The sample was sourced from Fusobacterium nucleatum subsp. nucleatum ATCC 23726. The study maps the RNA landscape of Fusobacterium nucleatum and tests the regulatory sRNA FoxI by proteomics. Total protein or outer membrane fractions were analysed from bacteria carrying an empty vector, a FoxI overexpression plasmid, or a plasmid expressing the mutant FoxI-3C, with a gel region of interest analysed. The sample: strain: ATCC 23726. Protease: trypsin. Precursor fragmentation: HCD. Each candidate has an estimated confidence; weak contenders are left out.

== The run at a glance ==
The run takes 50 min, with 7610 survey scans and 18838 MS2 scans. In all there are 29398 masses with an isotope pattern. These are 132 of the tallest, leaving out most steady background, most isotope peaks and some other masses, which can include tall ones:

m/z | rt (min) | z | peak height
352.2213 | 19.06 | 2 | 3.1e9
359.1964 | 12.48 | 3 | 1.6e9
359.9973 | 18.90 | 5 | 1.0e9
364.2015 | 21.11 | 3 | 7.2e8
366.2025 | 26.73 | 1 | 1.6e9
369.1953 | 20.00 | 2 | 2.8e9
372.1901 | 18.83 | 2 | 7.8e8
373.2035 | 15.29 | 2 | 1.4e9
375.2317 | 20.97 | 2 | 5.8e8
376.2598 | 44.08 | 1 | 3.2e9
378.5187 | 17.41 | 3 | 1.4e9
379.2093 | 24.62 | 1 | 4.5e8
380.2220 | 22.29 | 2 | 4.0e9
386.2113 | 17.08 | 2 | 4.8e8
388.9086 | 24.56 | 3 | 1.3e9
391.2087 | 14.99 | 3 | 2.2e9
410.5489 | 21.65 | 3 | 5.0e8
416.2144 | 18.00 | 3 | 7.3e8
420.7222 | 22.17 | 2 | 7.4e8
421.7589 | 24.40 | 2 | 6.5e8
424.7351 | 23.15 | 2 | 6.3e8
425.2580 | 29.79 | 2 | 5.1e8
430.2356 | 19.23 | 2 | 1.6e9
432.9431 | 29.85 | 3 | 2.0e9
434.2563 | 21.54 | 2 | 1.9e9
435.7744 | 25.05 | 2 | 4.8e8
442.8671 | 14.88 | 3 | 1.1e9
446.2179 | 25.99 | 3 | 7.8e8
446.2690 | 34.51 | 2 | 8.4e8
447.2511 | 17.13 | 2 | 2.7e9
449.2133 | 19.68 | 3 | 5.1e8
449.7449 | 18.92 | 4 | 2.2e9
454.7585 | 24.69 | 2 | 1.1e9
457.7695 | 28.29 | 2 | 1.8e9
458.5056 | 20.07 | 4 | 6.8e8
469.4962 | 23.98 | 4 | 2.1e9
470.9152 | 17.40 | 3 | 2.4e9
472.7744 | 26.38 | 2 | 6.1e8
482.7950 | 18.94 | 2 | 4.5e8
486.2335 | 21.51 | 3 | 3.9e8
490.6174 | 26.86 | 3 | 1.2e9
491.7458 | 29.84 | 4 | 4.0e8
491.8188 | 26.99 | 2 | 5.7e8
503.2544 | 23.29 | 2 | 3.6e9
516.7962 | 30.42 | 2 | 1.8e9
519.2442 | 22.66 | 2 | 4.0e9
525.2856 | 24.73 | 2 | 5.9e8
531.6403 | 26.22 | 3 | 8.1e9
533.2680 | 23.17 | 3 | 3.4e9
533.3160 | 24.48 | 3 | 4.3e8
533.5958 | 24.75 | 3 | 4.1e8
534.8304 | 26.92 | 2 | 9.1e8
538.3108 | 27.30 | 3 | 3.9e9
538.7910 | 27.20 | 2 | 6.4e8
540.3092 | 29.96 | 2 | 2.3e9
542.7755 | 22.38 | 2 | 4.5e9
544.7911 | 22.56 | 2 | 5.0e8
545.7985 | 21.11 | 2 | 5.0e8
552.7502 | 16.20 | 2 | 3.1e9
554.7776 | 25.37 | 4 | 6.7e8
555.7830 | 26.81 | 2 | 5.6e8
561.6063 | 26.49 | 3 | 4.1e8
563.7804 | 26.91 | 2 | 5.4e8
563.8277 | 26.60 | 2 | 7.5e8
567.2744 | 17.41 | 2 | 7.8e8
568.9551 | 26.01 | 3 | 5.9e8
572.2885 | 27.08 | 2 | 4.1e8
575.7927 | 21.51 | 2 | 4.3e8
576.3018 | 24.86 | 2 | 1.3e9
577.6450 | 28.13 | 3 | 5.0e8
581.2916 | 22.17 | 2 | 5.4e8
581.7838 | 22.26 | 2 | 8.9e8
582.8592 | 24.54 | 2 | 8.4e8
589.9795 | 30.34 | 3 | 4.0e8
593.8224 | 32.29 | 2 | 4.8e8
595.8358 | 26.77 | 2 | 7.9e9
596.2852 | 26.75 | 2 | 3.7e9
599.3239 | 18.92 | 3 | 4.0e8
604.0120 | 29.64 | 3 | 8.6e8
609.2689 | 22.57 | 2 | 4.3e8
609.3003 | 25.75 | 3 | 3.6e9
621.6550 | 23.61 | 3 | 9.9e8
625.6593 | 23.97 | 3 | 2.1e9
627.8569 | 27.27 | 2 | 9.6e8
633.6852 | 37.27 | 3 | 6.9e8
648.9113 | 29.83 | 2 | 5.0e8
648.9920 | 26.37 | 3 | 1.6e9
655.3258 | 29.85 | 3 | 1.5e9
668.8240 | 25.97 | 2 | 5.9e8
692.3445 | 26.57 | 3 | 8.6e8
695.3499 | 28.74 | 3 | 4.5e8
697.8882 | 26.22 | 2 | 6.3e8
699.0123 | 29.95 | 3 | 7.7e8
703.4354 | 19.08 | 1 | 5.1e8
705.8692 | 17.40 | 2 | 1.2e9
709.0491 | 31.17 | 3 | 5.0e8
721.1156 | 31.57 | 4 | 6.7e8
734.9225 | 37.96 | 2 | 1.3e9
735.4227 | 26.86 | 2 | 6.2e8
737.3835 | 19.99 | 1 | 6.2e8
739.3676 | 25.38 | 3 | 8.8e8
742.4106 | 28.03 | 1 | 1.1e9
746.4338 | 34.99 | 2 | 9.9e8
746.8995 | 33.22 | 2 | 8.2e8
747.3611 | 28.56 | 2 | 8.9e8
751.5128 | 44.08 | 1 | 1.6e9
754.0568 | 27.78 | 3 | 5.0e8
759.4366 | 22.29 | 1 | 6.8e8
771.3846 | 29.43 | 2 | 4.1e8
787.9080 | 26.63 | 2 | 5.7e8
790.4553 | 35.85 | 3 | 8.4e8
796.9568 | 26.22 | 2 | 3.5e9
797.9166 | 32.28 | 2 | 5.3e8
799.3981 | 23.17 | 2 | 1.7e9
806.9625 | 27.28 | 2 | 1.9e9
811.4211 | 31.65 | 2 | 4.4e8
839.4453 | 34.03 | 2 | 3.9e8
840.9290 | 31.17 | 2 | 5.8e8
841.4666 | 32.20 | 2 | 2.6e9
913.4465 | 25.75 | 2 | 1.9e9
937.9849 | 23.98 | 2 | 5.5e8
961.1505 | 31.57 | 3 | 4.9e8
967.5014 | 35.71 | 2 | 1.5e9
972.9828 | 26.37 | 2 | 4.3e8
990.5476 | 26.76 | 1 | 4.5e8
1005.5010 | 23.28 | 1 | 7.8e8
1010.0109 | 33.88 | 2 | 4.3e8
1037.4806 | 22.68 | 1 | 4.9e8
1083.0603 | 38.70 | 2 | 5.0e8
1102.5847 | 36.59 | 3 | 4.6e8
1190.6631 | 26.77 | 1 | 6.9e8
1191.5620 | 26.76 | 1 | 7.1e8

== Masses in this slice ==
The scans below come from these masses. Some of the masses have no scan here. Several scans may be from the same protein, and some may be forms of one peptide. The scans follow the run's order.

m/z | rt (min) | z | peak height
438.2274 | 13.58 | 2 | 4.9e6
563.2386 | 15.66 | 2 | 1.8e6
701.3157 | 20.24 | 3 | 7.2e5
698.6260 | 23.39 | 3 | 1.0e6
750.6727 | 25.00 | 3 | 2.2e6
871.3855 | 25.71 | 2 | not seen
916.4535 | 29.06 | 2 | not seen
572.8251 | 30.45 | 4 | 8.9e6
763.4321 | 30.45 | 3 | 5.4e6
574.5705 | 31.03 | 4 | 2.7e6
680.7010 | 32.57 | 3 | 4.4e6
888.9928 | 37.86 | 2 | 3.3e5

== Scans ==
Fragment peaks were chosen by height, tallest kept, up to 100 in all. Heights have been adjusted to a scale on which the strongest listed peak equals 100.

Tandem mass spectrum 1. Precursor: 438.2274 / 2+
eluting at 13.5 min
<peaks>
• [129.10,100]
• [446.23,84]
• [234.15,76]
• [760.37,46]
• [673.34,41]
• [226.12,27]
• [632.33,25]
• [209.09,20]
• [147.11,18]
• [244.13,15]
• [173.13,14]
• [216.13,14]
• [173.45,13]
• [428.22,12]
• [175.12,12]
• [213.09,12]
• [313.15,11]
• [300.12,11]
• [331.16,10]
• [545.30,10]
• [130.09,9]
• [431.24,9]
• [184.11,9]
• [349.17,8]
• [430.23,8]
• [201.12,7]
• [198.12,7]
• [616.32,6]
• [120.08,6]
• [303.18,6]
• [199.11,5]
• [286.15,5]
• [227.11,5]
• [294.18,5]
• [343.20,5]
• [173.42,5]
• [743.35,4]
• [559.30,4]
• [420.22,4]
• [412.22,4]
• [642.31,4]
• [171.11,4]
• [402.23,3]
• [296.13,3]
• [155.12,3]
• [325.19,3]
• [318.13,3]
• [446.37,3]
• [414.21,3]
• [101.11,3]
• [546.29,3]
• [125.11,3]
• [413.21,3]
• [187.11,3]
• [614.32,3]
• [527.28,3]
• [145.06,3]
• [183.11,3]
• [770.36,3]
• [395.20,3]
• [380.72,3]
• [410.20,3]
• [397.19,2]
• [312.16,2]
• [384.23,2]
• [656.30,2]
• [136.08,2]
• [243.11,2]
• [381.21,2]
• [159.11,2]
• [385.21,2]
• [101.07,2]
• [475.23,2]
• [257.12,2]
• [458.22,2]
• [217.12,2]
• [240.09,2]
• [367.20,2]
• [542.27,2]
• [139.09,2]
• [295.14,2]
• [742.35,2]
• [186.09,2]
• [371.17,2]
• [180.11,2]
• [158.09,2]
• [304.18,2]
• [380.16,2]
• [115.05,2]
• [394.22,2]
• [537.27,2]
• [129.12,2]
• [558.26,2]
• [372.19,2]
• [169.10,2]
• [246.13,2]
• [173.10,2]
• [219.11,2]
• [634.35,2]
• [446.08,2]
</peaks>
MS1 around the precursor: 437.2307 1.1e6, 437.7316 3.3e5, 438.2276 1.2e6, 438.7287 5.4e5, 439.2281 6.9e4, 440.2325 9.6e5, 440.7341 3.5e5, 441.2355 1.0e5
Assignment: DKSVPDSK (confidence 0.99)
Source protein: Protein RecA (recA, Q8RFY0)
Matched peaks: y1-H2O+ at 129.10, y4+ at 446.23, y2+ at 234.15, b2-H2O+ at 226.12, y6+ at 632.33, y1+ at 147.11, b2+ at 244.13, a2+ at 216.13, y4-H2O+ at 428.22, internal PD at 213.09, b3-H2O+ at 313.15, internal PDS at 300.12, b3+ at 331.16, y5+ at 545.30, y1-NH3+ at 130.09, y3+ at 349.17, b4+ at 430.23, b4-H2O+ at 412.22, b6+ at 642.31, immonium K at 101.11, internal SV at 187.11, y6-H2O+ at 614.32, b5+ at 527.28, y7++ at 380.72, internal SV-CO at 159.11, internal SV-H2O at 169.10

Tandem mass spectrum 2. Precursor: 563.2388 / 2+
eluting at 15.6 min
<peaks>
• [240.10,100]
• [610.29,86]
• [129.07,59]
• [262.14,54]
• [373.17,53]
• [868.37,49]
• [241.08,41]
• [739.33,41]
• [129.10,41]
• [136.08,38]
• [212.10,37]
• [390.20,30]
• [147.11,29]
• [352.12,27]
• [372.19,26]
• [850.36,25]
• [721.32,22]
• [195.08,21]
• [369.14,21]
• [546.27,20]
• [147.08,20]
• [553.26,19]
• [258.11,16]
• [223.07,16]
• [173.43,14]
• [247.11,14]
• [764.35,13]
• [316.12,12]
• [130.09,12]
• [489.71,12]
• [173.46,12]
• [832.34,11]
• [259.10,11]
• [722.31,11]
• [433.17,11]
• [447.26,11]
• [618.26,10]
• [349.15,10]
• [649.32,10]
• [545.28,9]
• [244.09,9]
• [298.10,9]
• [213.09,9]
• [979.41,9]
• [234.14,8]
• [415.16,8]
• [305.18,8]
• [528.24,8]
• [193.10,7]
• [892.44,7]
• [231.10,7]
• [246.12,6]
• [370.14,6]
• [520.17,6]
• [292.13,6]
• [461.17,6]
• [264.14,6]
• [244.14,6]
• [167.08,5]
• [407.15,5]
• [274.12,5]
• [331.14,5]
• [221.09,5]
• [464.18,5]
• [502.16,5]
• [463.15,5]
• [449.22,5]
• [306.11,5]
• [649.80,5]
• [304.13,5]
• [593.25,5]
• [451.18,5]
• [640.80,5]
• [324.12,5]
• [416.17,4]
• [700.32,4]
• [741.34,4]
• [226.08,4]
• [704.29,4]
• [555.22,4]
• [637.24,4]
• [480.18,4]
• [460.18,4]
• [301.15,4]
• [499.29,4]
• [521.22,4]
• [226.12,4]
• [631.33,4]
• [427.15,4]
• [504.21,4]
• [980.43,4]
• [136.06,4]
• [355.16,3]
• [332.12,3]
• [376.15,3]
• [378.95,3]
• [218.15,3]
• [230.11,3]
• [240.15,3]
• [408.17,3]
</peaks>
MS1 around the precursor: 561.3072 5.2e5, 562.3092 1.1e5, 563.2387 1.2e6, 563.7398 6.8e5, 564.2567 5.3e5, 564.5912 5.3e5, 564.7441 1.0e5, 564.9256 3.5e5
Assignment: EQEEGYQDK (confidence 0.99)
Source protein: Tyrosine phenol-lyase (tpl, Q8RHM6)
Matched peaks: b2-H2O+ at 240.10, y5+ at 610.29, y2+ at 262.14, y3-NH3+ at 373.17, y7+ at 868.37, b2-NH3+ at 241.08, y6+ at 739.33, y1-H2O+ at 129.10, immonium Y at 136.08, y3+ at 390.20, y1+ at 147.11, y3-H2O+ at 372.19, y7-H2O+ at 850.36, y6-H2O+ at 721.32, b3-H2O+ at 369.14, y4+ at 553.26, b2+ at 258.11, internal EEG at 316.12, y1-NH3+ at 130.09, y8-H2O++ at 489.71, y6-NH3+ at 722.31, internal GYQ at 349.15, internal QD at 244.09, internal EEG-H2O at 298.10, y8-NH3+ at 979.41, internal GY-CO at 193.10, internal GY at 221.09, internal GYQD at 464.18, y5-NH3+ at 593.25, a2+ at 230.11

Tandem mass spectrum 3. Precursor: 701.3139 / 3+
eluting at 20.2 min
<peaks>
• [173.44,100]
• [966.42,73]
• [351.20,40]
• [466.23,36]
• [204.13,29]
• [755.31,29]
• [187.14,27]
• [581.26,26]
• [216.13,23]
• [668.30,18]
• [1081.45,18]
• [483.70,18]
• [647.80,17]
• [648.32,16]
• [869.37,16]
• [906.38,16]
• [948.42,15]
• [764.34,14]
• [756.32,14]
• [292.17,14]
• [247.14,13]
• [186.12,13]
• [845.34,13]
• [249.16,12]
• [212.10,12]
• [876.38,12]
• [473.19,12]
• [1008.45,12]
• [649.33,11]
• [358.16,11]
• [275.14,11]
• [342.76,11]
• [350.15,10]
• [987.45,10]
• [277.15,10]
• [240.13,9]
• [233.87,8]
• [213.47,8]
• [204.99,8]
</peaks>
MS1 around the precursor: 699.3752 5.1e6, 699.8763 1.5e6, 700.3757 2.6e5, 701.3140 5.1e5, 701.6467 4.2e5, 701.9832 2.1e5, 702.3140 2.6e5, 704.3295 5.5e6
Assignment: no confident match

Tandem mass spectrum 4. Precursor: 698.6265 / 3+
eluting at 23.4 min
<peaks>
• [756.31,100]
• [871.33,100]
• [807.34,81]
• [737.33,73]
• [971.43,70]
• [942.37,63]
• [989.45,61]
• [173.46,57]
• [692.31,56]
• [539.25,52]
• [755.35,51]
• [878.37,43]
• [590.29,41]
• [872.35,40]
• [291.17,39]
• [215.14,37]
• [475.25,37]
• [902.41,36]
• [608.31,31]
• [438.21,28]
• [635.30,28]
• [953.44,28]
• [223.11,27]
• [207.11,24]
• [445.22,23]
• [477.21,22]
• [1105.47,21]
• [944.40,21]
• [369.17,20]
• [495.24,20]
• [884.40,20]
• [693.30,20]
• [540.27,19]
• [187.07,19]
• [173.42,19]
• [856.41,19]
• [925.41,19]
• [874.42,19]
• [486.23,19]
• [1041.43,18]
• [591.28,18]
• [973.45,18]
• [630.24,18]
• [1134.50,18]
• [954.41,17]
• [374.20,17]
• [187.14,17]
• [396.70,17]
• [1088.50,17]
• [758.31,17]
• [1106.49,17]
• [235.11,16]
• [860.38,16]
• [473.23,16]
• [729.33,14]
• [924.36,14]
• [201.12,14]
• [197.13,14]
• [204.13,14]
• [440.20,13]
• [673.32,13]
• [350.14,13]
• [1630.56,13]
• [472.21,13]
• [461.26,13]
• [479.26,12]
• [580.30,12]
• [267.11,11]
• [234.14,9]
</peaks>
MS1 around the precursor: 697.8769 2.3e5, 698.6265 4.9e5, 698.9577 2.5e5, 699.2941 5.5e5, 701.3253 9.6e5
Assignment: EIVHEM(ox)FSYADGC(cam)TM(ox)SGK (confidence 0.99)
Source protein: Tyrosine phenol-lyase (tpl, Q8RHM6)
Matched peaks: y7+ at 756.31, y8+ at 871.33, y8-CH4SO+ at 807.34, b6-H2O+ at 737.33, b8-H2O+ at 971.43, y9+ at 942.37, b8+ at 989.45, y7-CH4SO+ at 692.31, y5+ at 539.25, b6+ at 755.35, y9-CH4SO+ at 878.37, b5-H2O+ at 590.29, y3+ at 291.17, a2+ at 215.14, y5-CH4SO+ at 475.25, b7+ at 902.41, b5+ at 608.31, y4+ at 438.21, internal FS-CO at 207.11, b6-H2O++ at 369.17, b7-H2O+ at 884.40, internal AD at 187.07, a7+ at 874.42, y10-CH4SO+ at 1041.43, b9-H2O+ at 1134.50, y4-CH4SO+ at 374.20, b9-CH4SO+ at 1088.50, internal FS at 235.11, y9-H2O+ at 924.36, y2+ at 204.13, y6++ at 350.14, b4-H2O+ at 461.26, b4+ at 479.26, internal HE at 267.11

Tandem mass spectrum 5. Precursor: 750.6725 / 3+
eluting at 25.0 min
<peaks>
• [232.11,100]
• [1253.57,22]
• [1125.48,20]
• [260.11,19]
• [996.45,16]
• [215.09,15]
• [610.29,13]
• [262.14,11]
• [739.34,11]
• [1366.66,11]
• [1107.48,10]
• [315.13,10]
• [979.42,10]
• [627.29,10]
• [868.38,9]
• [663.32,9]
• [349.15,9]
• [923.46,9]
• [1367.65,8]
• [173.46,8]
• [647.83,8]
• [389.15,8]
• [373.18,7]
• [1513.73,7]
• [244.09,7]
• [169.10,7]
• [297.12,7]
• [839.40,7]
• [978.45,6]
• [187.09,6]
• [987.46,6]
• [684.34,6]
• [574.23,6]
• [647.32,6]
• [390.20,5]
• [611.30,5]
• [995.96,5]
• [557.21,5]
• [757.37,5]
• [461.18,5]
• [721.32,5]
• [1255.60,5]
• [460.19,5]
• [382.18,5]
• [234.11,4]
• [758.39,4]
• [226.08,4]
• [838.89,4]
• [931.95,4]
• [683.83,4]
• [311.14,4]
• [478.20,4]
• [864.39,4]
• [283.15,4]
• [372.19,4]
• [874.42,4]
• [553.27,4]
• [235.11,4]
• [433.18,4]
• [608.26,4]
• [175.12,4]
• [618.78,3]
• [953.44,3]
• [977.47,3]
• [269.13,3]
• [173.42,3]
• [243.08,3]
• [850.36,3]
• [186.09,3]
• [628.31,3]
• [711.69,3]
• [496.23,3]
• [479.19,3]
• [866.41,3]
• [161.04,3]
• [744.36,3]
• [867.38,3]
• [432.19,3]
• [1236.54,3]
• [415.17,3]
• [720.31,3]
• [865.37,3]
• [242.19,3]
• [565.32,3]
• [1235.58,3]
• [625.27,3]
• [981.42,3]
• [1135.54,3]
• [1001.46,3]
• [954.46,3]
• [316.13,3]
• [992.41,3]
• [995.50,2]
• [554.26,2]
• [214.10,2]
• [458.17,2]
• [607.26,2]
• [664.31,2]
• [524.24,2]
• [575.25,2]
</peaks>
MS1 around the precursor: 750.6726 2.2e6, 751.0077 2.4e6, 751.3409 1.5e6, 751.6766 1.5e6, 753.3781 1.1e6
Relative to scan 2, the neutral mass is about 1124.53 Da heavier. Shared peaks include scan 2's y2+, y3+, y4+, y5+, y6+ and y7+.
Assignment: C(cam)VENAYFIKEQEEGYQDK (confidence 0.99)
Source protein: Tyrosine phenol-lyase (tpl, Q8RHM6)
Matched peaks: a2+ at 232.11, y10+ at 1253.57, y9+ at 1125.48, b2+ at 260.11, y5+ at 610.29, y2+ at 262.14, y6+ at 739.34, y11+ at 1366.66, y9-H2O+ at 1107.48, internal ENA at 315.13, y10++ at 627.29, y7+ at 868.38, internal NAY at 349.15, b3+ at 389.15, y3-NH3+ at 373.18, y12+ at 1513.73, internal EN at 244.09, internal ENA-H2O at 297.12, y3-NH3++ at 187.09, y16-NH3++ at 987.46, b5+ at 574.23, y3+ at 390.20, y16++ at 995.96, b5-NH3+ at 557.21, y12++ at 757.37, y6-H2O+ at 721.32, internal AYF at 382.18, internal EN-H2O at 226.08, y13++ at 838.89, y11++ at 683.83, internal YF at 311.14, internal ENAY at 478.20, internal YF-CO at 283.15, y3-H2O+ at 372.19, y14++ at 874.42, y4+ at 553.27, internal AY at 235.11, y10-NH3++ at 618.78, y7-H2O+ at 850.36, internal NA at 186.09, y10-NH3+ at 1236.54, internal IK at 242.19, y10-H2O+ at 1235.58, b9-H2O++ at 554.26

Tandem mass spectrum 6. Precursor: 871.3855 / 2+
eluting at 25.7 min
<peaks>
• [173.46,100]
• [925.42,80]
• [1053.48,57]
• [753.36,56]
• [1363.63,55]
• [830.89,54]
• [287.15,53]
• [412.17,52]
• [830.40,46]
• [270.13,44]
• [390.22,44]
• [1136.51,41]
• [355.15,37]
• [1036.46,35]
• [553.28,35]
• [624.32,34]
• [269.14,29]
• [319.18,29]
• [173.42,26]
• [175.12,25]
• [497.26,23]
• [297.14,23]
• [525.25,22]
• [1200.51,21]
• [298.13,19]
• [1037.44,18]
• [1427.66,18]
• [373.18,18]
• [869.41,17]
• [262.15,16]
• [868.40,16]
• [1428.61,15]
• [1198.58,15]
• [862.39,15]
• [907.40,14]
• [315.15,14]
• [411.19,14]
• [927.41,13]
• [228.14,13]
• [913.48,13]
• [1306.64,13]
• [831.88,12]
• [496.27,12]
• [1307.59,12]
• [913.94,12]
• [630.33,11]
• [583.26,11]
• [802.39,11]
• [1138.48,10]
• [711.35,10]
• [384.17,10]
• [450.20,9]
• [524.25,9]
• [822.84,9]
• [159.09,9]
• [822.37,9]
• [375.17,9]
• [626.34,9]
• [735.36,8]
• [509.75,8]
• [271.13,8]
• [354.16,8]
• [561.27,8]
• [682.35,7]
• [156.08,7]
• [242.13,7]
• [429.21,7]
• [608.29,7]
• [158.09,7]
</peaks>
Assignment: QWGGLM(ox)QGDEAYAGSR (confidence 0.99)
Source protein: Tyrosine phenol-lyase (tpl, Q8RHM6)
Matched peaks: y9+ at 925.42, y10+ at 1053.48, y7+ at 753.36, a2+ at 287.15, b4-NH3+ at 412.17, y4+ at 390.22, y11-CH4SO+ at 1136.51, b3-NH3+ at 355.15, y10-NH3+ at 1036.46, y5+ at 553.28, y6+ at 624.32, y3+ at 319.18, y1+ at 175.12, b2-H2O+ at 297.14, b5-NH3+ at 525.25, y11+ at 1200.51, y14+ at 1427.66, y2+ at 262.15, y8+ at 868.40, precursor-H2O++ at 862.39, y9-H2O+ at 907.40, b2+ at 315.15, internal GGL at 228.14, immonium W at 159.09, internal GGLM(ox) at 375.17, y7-H2O+ at 735.36, b3-H2O+ at 354.16, y1-NH3+ at 158.09

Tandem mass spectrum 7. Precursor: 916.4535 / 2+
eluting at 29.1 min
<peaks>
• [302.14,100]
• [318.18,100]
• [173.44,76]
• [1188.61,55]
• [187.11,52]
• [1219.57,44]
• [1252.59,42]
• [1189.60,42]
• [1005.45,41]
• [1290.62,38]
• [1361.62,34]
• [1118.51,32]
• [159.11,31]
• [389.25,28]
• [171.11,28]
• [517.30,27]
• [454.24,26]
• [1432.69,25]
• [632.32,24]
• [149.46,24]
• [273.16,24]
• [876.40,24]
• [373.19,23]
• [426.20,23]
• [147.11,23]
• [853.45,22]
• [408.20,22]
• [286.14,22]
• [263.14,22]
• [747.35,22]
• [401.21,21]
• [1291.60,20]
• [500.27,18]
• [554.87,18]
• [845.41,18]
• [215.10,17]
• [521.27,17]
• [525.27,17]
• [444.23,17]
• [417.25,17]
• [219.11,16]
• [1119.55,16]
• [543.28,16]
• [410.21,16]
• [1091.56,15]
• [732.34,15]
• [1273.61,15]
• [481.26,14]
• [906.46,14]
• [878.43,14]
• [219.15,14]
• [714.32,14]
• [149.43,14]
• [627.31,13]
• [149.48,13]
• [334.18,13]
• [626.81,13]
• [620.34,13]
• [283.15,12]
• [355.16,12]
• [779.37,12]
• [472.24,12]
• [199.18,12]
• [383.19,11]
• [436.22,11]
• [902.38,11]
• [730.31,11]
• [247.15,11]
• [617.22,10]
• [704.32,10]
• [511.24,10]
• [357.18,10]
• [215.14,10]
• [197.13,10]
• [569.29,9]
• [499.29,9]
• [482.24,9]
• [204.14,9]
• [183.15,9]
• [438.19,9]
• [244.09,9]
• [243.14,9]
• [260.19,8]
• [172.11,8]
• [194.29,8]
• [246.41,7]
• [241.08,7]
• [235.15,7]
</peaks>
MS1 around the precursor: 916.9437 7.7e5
Assignment: VAFVYPGQGTQYIGM(ox)GK (confidence 0.65)
Source protein: Malonyl CoA-acyl carrier protein transacylase (fabD, D5RC76), if the peptide is right
Matched peaks: b3+ at 318.18, y2-NH3+ at 187.11, y12+ at 1252.59, a4+ at 389.25, b2+ at 171.11, y1+ at 147.11, y4+ at 408.20, b8-NH3+ at 845.41, y5+ at 521.27, b4+ at 417.25, y9-CH4SO+ at 906.46, y12++ iso1 at 627.31, y12++ at 626.81, y6-CH4SO+ at 620.34, y2+ at 204.14, b2+ iso1 at 172.11
Likely also present: SVDVAAATLEEDDQELK (2+, m/z 916.94): b3+ at 302.14, b4+ at 401.21, y4+ at 517.30, b6+ at 543.28, y5+ at 632.32, y6+ at 747.35, y10+ at 1219.57

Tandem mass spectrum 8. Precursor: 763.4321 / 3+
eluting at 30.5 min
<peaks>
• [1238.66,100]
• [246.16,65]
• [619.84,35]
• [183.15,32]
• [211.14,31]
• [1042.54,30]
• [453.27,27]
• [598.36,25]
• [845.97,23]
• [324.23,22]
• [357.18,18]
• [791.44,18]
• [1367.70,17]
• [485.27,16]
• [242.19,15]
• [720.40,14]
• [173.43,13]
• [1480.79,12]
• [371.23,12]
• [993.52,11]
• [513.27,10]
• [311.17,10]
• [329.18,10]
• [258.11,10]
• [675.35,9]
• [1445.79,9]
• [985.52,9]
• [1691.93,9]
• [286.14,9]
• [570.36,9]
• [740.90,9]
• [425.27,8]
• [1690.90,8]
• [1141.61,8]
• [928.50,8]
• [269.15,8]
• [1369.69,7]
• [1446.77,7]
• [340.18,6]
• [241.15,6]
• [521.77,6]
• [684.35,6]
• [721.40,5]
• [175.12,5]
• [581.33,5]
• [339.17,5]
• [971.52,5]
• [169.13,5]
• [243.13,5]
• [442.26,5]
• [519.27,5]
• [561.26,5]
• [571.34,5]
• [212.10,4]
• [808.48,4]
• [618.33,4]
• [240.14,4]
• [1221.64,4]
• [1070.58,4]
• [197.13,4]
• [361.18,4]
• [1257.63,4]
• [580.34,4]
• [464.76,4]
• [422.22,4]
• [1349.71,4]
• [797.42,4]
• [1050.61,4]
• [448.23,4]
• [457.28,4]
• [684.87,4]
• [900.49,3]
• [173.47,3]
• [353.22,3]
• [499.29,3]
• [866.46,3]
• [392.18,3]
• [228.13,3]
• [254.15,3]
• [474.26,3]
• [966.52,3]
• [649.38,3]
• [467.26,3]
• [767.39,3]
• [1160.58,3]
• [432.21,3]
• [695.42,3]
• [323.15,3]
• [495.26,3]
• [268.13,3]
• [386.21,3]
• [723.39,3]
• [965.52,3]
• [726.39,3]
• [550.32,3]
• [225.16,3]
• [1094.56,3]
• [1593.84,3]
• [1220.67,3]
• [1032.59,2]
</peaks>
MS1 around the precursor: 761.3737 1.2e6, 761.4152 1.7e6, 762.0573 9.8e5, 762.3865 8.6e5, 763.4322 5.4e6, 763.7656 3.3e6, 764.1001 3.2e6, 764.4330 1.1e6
Assignment: LKEAGVPILEPVGGHAVFLDAR (confidence 0.99)
Source protein: Tyrosine phenol-lyase (tpl, Q8RHM6)
Matched peaks: y12+ at 1238.66, y2+ at 246.16, y12++ at 619.84, internal PI-CO at 183.15, internal PI at 211.14, y10+ at 1042.54, internal PILE at 453.27, b6+ at 598.36, y16++ at 845.97, internal PIL at 324.23, internal EAGV at 357.18, y7+ at 791.44, y13+ at 1367.70, b2+ at 242.19, y6+ at 720.40, y14+ at 1480.79, b3+ at 371.23, y10-NH3++ at 513.27, y5++ at 311.17, internal KEA at 329.18, internal EAG at 258.11, y13-H2O++ at 675.35, y9+ at 985.52, a6+ at 570.36, y14++ at 740.90, y16+ at 1690.90, y11+ at 1141.61, y8+ at 928.50, y10++ at 521.77, y13++ at 684.35, y1+ at 175.12, b6-NH3+ at 581.33, internal VP-CO at 169.13, internal LE at 243.13, b4+ at 442.26, internal PVGGHA at 519.27, b8+ at 808.48, y12-NH3+ at 1221.64, internal VP at 197.13, y3+ at 361.18, b6-H2O+ at 580.34, y8++ at 464.76, y13-H2O+ at 1349.71, b10+ at 1050.61, internal PVGGH at 448.23, b3-H2O+ at 353.22, b5+ at 499.29, internal AGV at 228.13, internal GVP at 254.15, y4+ at 474.26, b7+ at 695.42, internal PILEP at 550.32, b2-NH3+ at 225.16, y12-H2O+ at 1220.67

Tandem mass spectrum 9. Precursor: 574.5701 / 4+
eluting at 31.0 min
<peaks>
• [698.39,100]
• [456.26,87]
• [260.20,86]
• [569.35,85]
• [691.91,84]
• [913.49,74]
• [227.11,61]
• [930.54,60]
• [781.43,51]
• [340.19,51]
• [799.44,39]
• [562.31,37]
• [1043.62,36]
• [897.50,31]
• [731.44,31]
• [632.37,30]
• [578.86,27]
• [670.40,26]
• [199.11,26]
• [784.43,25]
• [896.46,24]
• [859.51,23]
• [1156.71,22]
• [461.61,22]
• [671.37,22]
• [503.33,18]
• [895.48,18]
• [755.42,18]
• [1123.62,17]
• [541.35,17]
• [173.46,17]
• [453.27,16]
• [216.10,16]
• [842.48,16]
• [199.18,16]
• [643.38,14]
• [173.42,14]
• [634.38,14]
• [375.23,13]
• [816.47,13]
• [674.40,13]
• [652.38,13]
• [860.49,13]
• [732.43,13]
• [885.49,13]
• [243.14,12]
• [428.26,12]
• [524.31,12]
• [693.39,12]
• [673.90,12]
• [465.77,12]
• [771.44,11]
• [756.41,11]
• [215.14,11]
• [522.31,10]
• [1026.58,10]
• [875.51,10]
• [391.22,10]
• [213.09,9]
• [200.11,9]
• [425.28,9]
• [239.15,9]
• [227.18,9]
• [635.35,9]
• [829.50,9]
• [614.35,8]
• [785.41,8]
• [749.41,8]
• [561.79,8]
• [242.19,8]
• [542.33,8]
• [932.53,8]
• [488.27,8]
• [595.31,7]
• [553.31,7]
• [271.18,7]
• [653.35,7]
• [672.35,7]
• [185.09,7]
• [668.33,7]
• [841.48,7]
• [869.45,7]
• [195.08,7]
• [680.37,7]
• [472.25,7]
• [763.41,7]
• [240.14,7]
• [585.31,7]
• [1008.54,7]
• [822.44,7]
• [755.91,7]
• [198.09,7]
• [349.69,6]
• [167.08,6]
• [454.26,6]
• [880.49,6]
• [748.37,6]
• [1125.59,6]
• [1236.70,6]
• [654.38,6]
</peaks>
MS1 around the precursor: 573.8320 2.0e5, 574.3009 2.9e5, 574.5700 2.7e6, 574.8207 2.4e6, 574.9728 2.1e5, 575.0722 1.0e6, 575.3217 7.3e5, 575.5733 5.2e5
Assignment: VRAELETNPELLAQVEKDLK (confidence 0.99)
Source protein: a variant or close relative of Protein RecA (recA, Q8RFY0)
Matched peaks: b6+ at 698.39, b4+ at 456.26, y2+ at 260.20, b5+ at 569.35, y12++ at 691.91, b8+ at 913.49, internal PE at 227.11, y8+ at 930.54, b7-H2O+ at 781.43, internal PEL at 340.19, b7+ at 799.44, y9+ at 1043.62, y6+ at 731.44, y5+ at 632.37, y10++ at 578.86, a6+ at 670.40, internal PE-CO at 199.11, b8-NH3+ at 896.46, y7+ at 859.51, y10+ at 1156.71, y12+++ at 461.61, y4+ at 503.33, b8-H2O+ at 895.48, internal PELL at 453.27, internal TN at 216.10, y7-NH3+ at 842.48, internal LL-CO at 199.18, y11++ at 643.38, y11-H2O++ at 634.38, y3+ at 375.23, internal EL at 243.14, a4+ at 428.26, y8++ at 465.77, internal EL-CO at 215.14, y9++ at 522.31, b7-H2O++ at 391.22, internal AQ at 200.11, b2-NH3+ at 239.15, internal LL at 227.18, y2-H2O+ at 242.19, internal VEKD at 472.25, internal TN-H2O at 198.09

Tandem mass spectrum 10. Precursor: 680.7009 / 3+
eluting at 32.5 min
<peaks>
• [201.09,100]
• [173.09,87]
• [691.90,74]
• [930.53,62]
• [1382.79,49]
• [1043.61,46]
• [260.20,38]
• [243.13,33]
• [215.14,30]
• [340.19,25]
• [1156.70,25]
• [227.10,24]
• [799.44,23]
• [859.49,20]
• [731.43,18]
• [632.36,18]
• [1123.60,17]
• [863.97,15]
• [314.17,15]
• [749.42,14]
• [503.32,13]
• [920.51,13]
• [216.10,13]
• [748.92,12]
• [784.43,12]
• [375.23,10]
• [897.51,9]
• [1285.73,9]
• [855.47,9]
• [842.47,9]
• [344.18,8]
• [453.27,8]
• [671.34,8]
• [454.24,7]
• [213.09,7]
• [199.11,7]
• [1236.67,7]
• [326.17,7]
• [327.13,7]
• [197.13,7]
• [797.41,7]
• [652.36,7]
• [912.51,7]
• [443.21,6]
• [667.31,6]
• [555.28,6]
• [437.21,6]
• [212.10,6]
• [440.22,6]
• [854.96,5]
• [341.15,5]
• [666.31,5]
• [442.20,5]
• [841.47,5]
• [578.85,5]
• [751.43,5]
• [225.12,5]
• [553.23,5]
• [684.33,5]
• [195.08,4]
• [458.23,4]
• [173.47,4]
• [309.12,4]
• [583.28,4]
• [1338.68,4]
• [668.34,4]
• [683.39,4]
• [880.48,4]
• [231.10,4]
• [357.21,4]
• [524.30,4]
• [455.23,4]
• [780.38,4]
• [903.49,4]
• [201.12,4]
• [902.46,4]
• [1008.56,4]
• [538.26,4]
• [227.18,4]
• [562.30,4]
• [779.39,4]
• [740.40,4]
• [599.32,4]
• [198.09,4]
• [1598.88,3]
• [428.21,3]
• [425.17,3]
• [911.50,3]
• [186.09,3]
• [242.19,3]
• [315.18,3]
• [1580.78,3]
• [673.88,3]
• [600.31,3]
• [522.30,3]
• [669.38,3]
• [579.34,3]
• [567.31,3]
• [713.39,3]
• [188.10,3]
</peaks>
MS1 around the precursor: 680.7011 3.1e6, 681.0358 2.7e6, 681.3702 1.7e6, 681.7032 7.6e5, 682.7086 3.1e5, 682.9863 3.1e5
Compared with scan 9, the neutral mass is about 255.17 Da lighter. The peaks in common include scan 9's y5+, y6+, y7+, y8+, y9+, y10+, y10++ and y12++. Shifted by that mass: scan 9's b4+ to 201.09 (b2+ here), b5+ to 314.17 (b3+ here), b6+ to 443.21 (b4+ here).
Assignment: AELETNPELLAQVEKDLK (confidence 0.99)
Source protein: a variant or close relative of Protein RecA (recA, Q8RFY0)
Matched peaks: b2+ at 201.09, a2+ at 173.09, y12++ at 691.90, y8+ at 930.53, y12+ at 1382.79, y9+ at 1043.61, y2+ at 260.20, internal EL at 243.13, internal EL-CO at 215.14, internal PEL at 340.19, y10+ at 1156.70, internal PE at 227.10, y14++ at 799.44, y7+ at 859.49, y6+ at 731.43, y5+ at 632.36, y15++ at 863.97, b3+ at 314.17, y13++ iso1 at 749.42, y4+ at 503.32, y16++ at 920.51, internal TN at 216.10, y13++ at 748.92, y3+ at 375.23, y11+ at 1285.73, y7-NH3+ at 842.47, internal LET at 344.18, internal PELL at 453.27, internal ET-H2O at 213.09, internal PE-CO at 199.11, internal LET-H2O at 326.17, y8-H2O+ at 912.51, b4+ at 443.21, internal NP at 212.10, y15-H2O++ at 854.96, internal ETNP at 442.20, y10++ at 578.85, internal EL-H2O at 225.12, y12-NH3++ at 683.39, internal ET at 231.10, y3-H2O+ at 357.21, internal LL at 227.18, internal TN-H2O at 198.09, internal AQVE at 428.21, y16-H2O++ at 911.50, y2-H2O+ at 242.19, internal TN-CO at 188.10

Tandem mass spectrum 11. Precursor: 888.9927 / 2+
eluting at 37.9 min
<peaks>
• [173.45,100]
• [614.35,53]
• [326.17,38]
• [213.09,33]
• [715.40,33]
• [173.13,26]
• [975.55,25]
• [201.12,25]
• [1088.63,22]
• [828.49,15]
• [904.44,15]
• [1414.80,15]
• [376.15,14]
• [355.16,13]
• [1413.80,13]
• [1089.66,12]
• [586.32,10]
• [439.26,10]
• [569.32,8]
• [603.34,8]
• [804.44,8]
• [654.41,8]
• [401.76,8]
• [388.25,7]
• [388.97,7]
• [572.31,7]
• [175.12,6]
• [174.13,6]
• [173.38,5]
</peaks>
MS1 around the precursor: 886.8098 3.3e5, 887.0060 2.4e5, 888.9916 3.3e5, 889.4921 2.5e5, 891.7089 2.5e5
Assignment: SIYPDILFITPEQLK (confidence 0.99)
Source protein: Anaerobic ribonucleoside-triphosphate reductase (nrdD, D5RA83)
Matched peaks: y5+ at 614.35, internal PDI at 326.17, y6+ at 715.40, a2+ at 173.13, y8+ at 975.55, b2+ at 201.12, y9+ at 1088.63, y7+ at 828.49, y12+ iso1 at 1414.80, internal YPD at 376.15, internal PEQ at 355.16, y12+ at 1413.80, internal PDIL at 439.26, y3+ at 388.25

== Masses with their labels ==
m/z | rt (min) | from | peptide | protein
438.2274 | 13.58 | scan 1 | DKSVPDSK | recA
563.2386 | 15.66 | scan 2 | EQEEGYQDK | tpl
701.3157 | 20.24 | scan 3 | unknown | -
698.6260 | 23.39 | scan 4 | EIVHEM(ox)FSYADGC(cam)TM(ox)SGK | tpl
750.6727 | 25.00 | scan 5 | C(cam)VENAYFIKEQEEGYQDK | tpl
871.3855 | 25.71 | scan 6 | QWGGLM(ox)QGDEAYAGSR | tpl
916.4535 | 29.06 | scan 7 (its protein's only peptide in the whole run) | VAFVYPGQGTQYIGM(ox)GK (uncertain) | fabD, if the peptide is right (rests on one peptide)
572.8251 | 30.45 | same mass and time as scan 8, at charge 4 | LKEAGVPILEPVGGHAVFLDAR | tpl
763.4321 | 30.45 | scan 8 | LKEAGVPILEPVGGHAVFLDAR | tpl
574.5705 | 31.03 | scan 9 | VRAELETNPELLAQVEKDLK | a variant or close relative of recA
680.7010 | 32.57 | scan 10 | AELETNPELLAQVEKDLK | a variant or close relative of recA
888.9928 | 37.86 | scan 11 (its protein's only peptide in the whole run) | SIYPDILFITPEQLK | nrdD (rests on one peptide)

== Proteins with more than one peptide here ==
- Scans 1, 9 and 10: 3 peptides of Protein RecA (recA, Q8RFY0) or of its close relatives.
- Scans 2, 4, 5, 6 and 8: 5 peptides of Tyrosine phenol-lyase (tpl, Q8RHM6). These scans cover residues 63-78, 221-238, 242-259 and 332-353 of its 460 residues.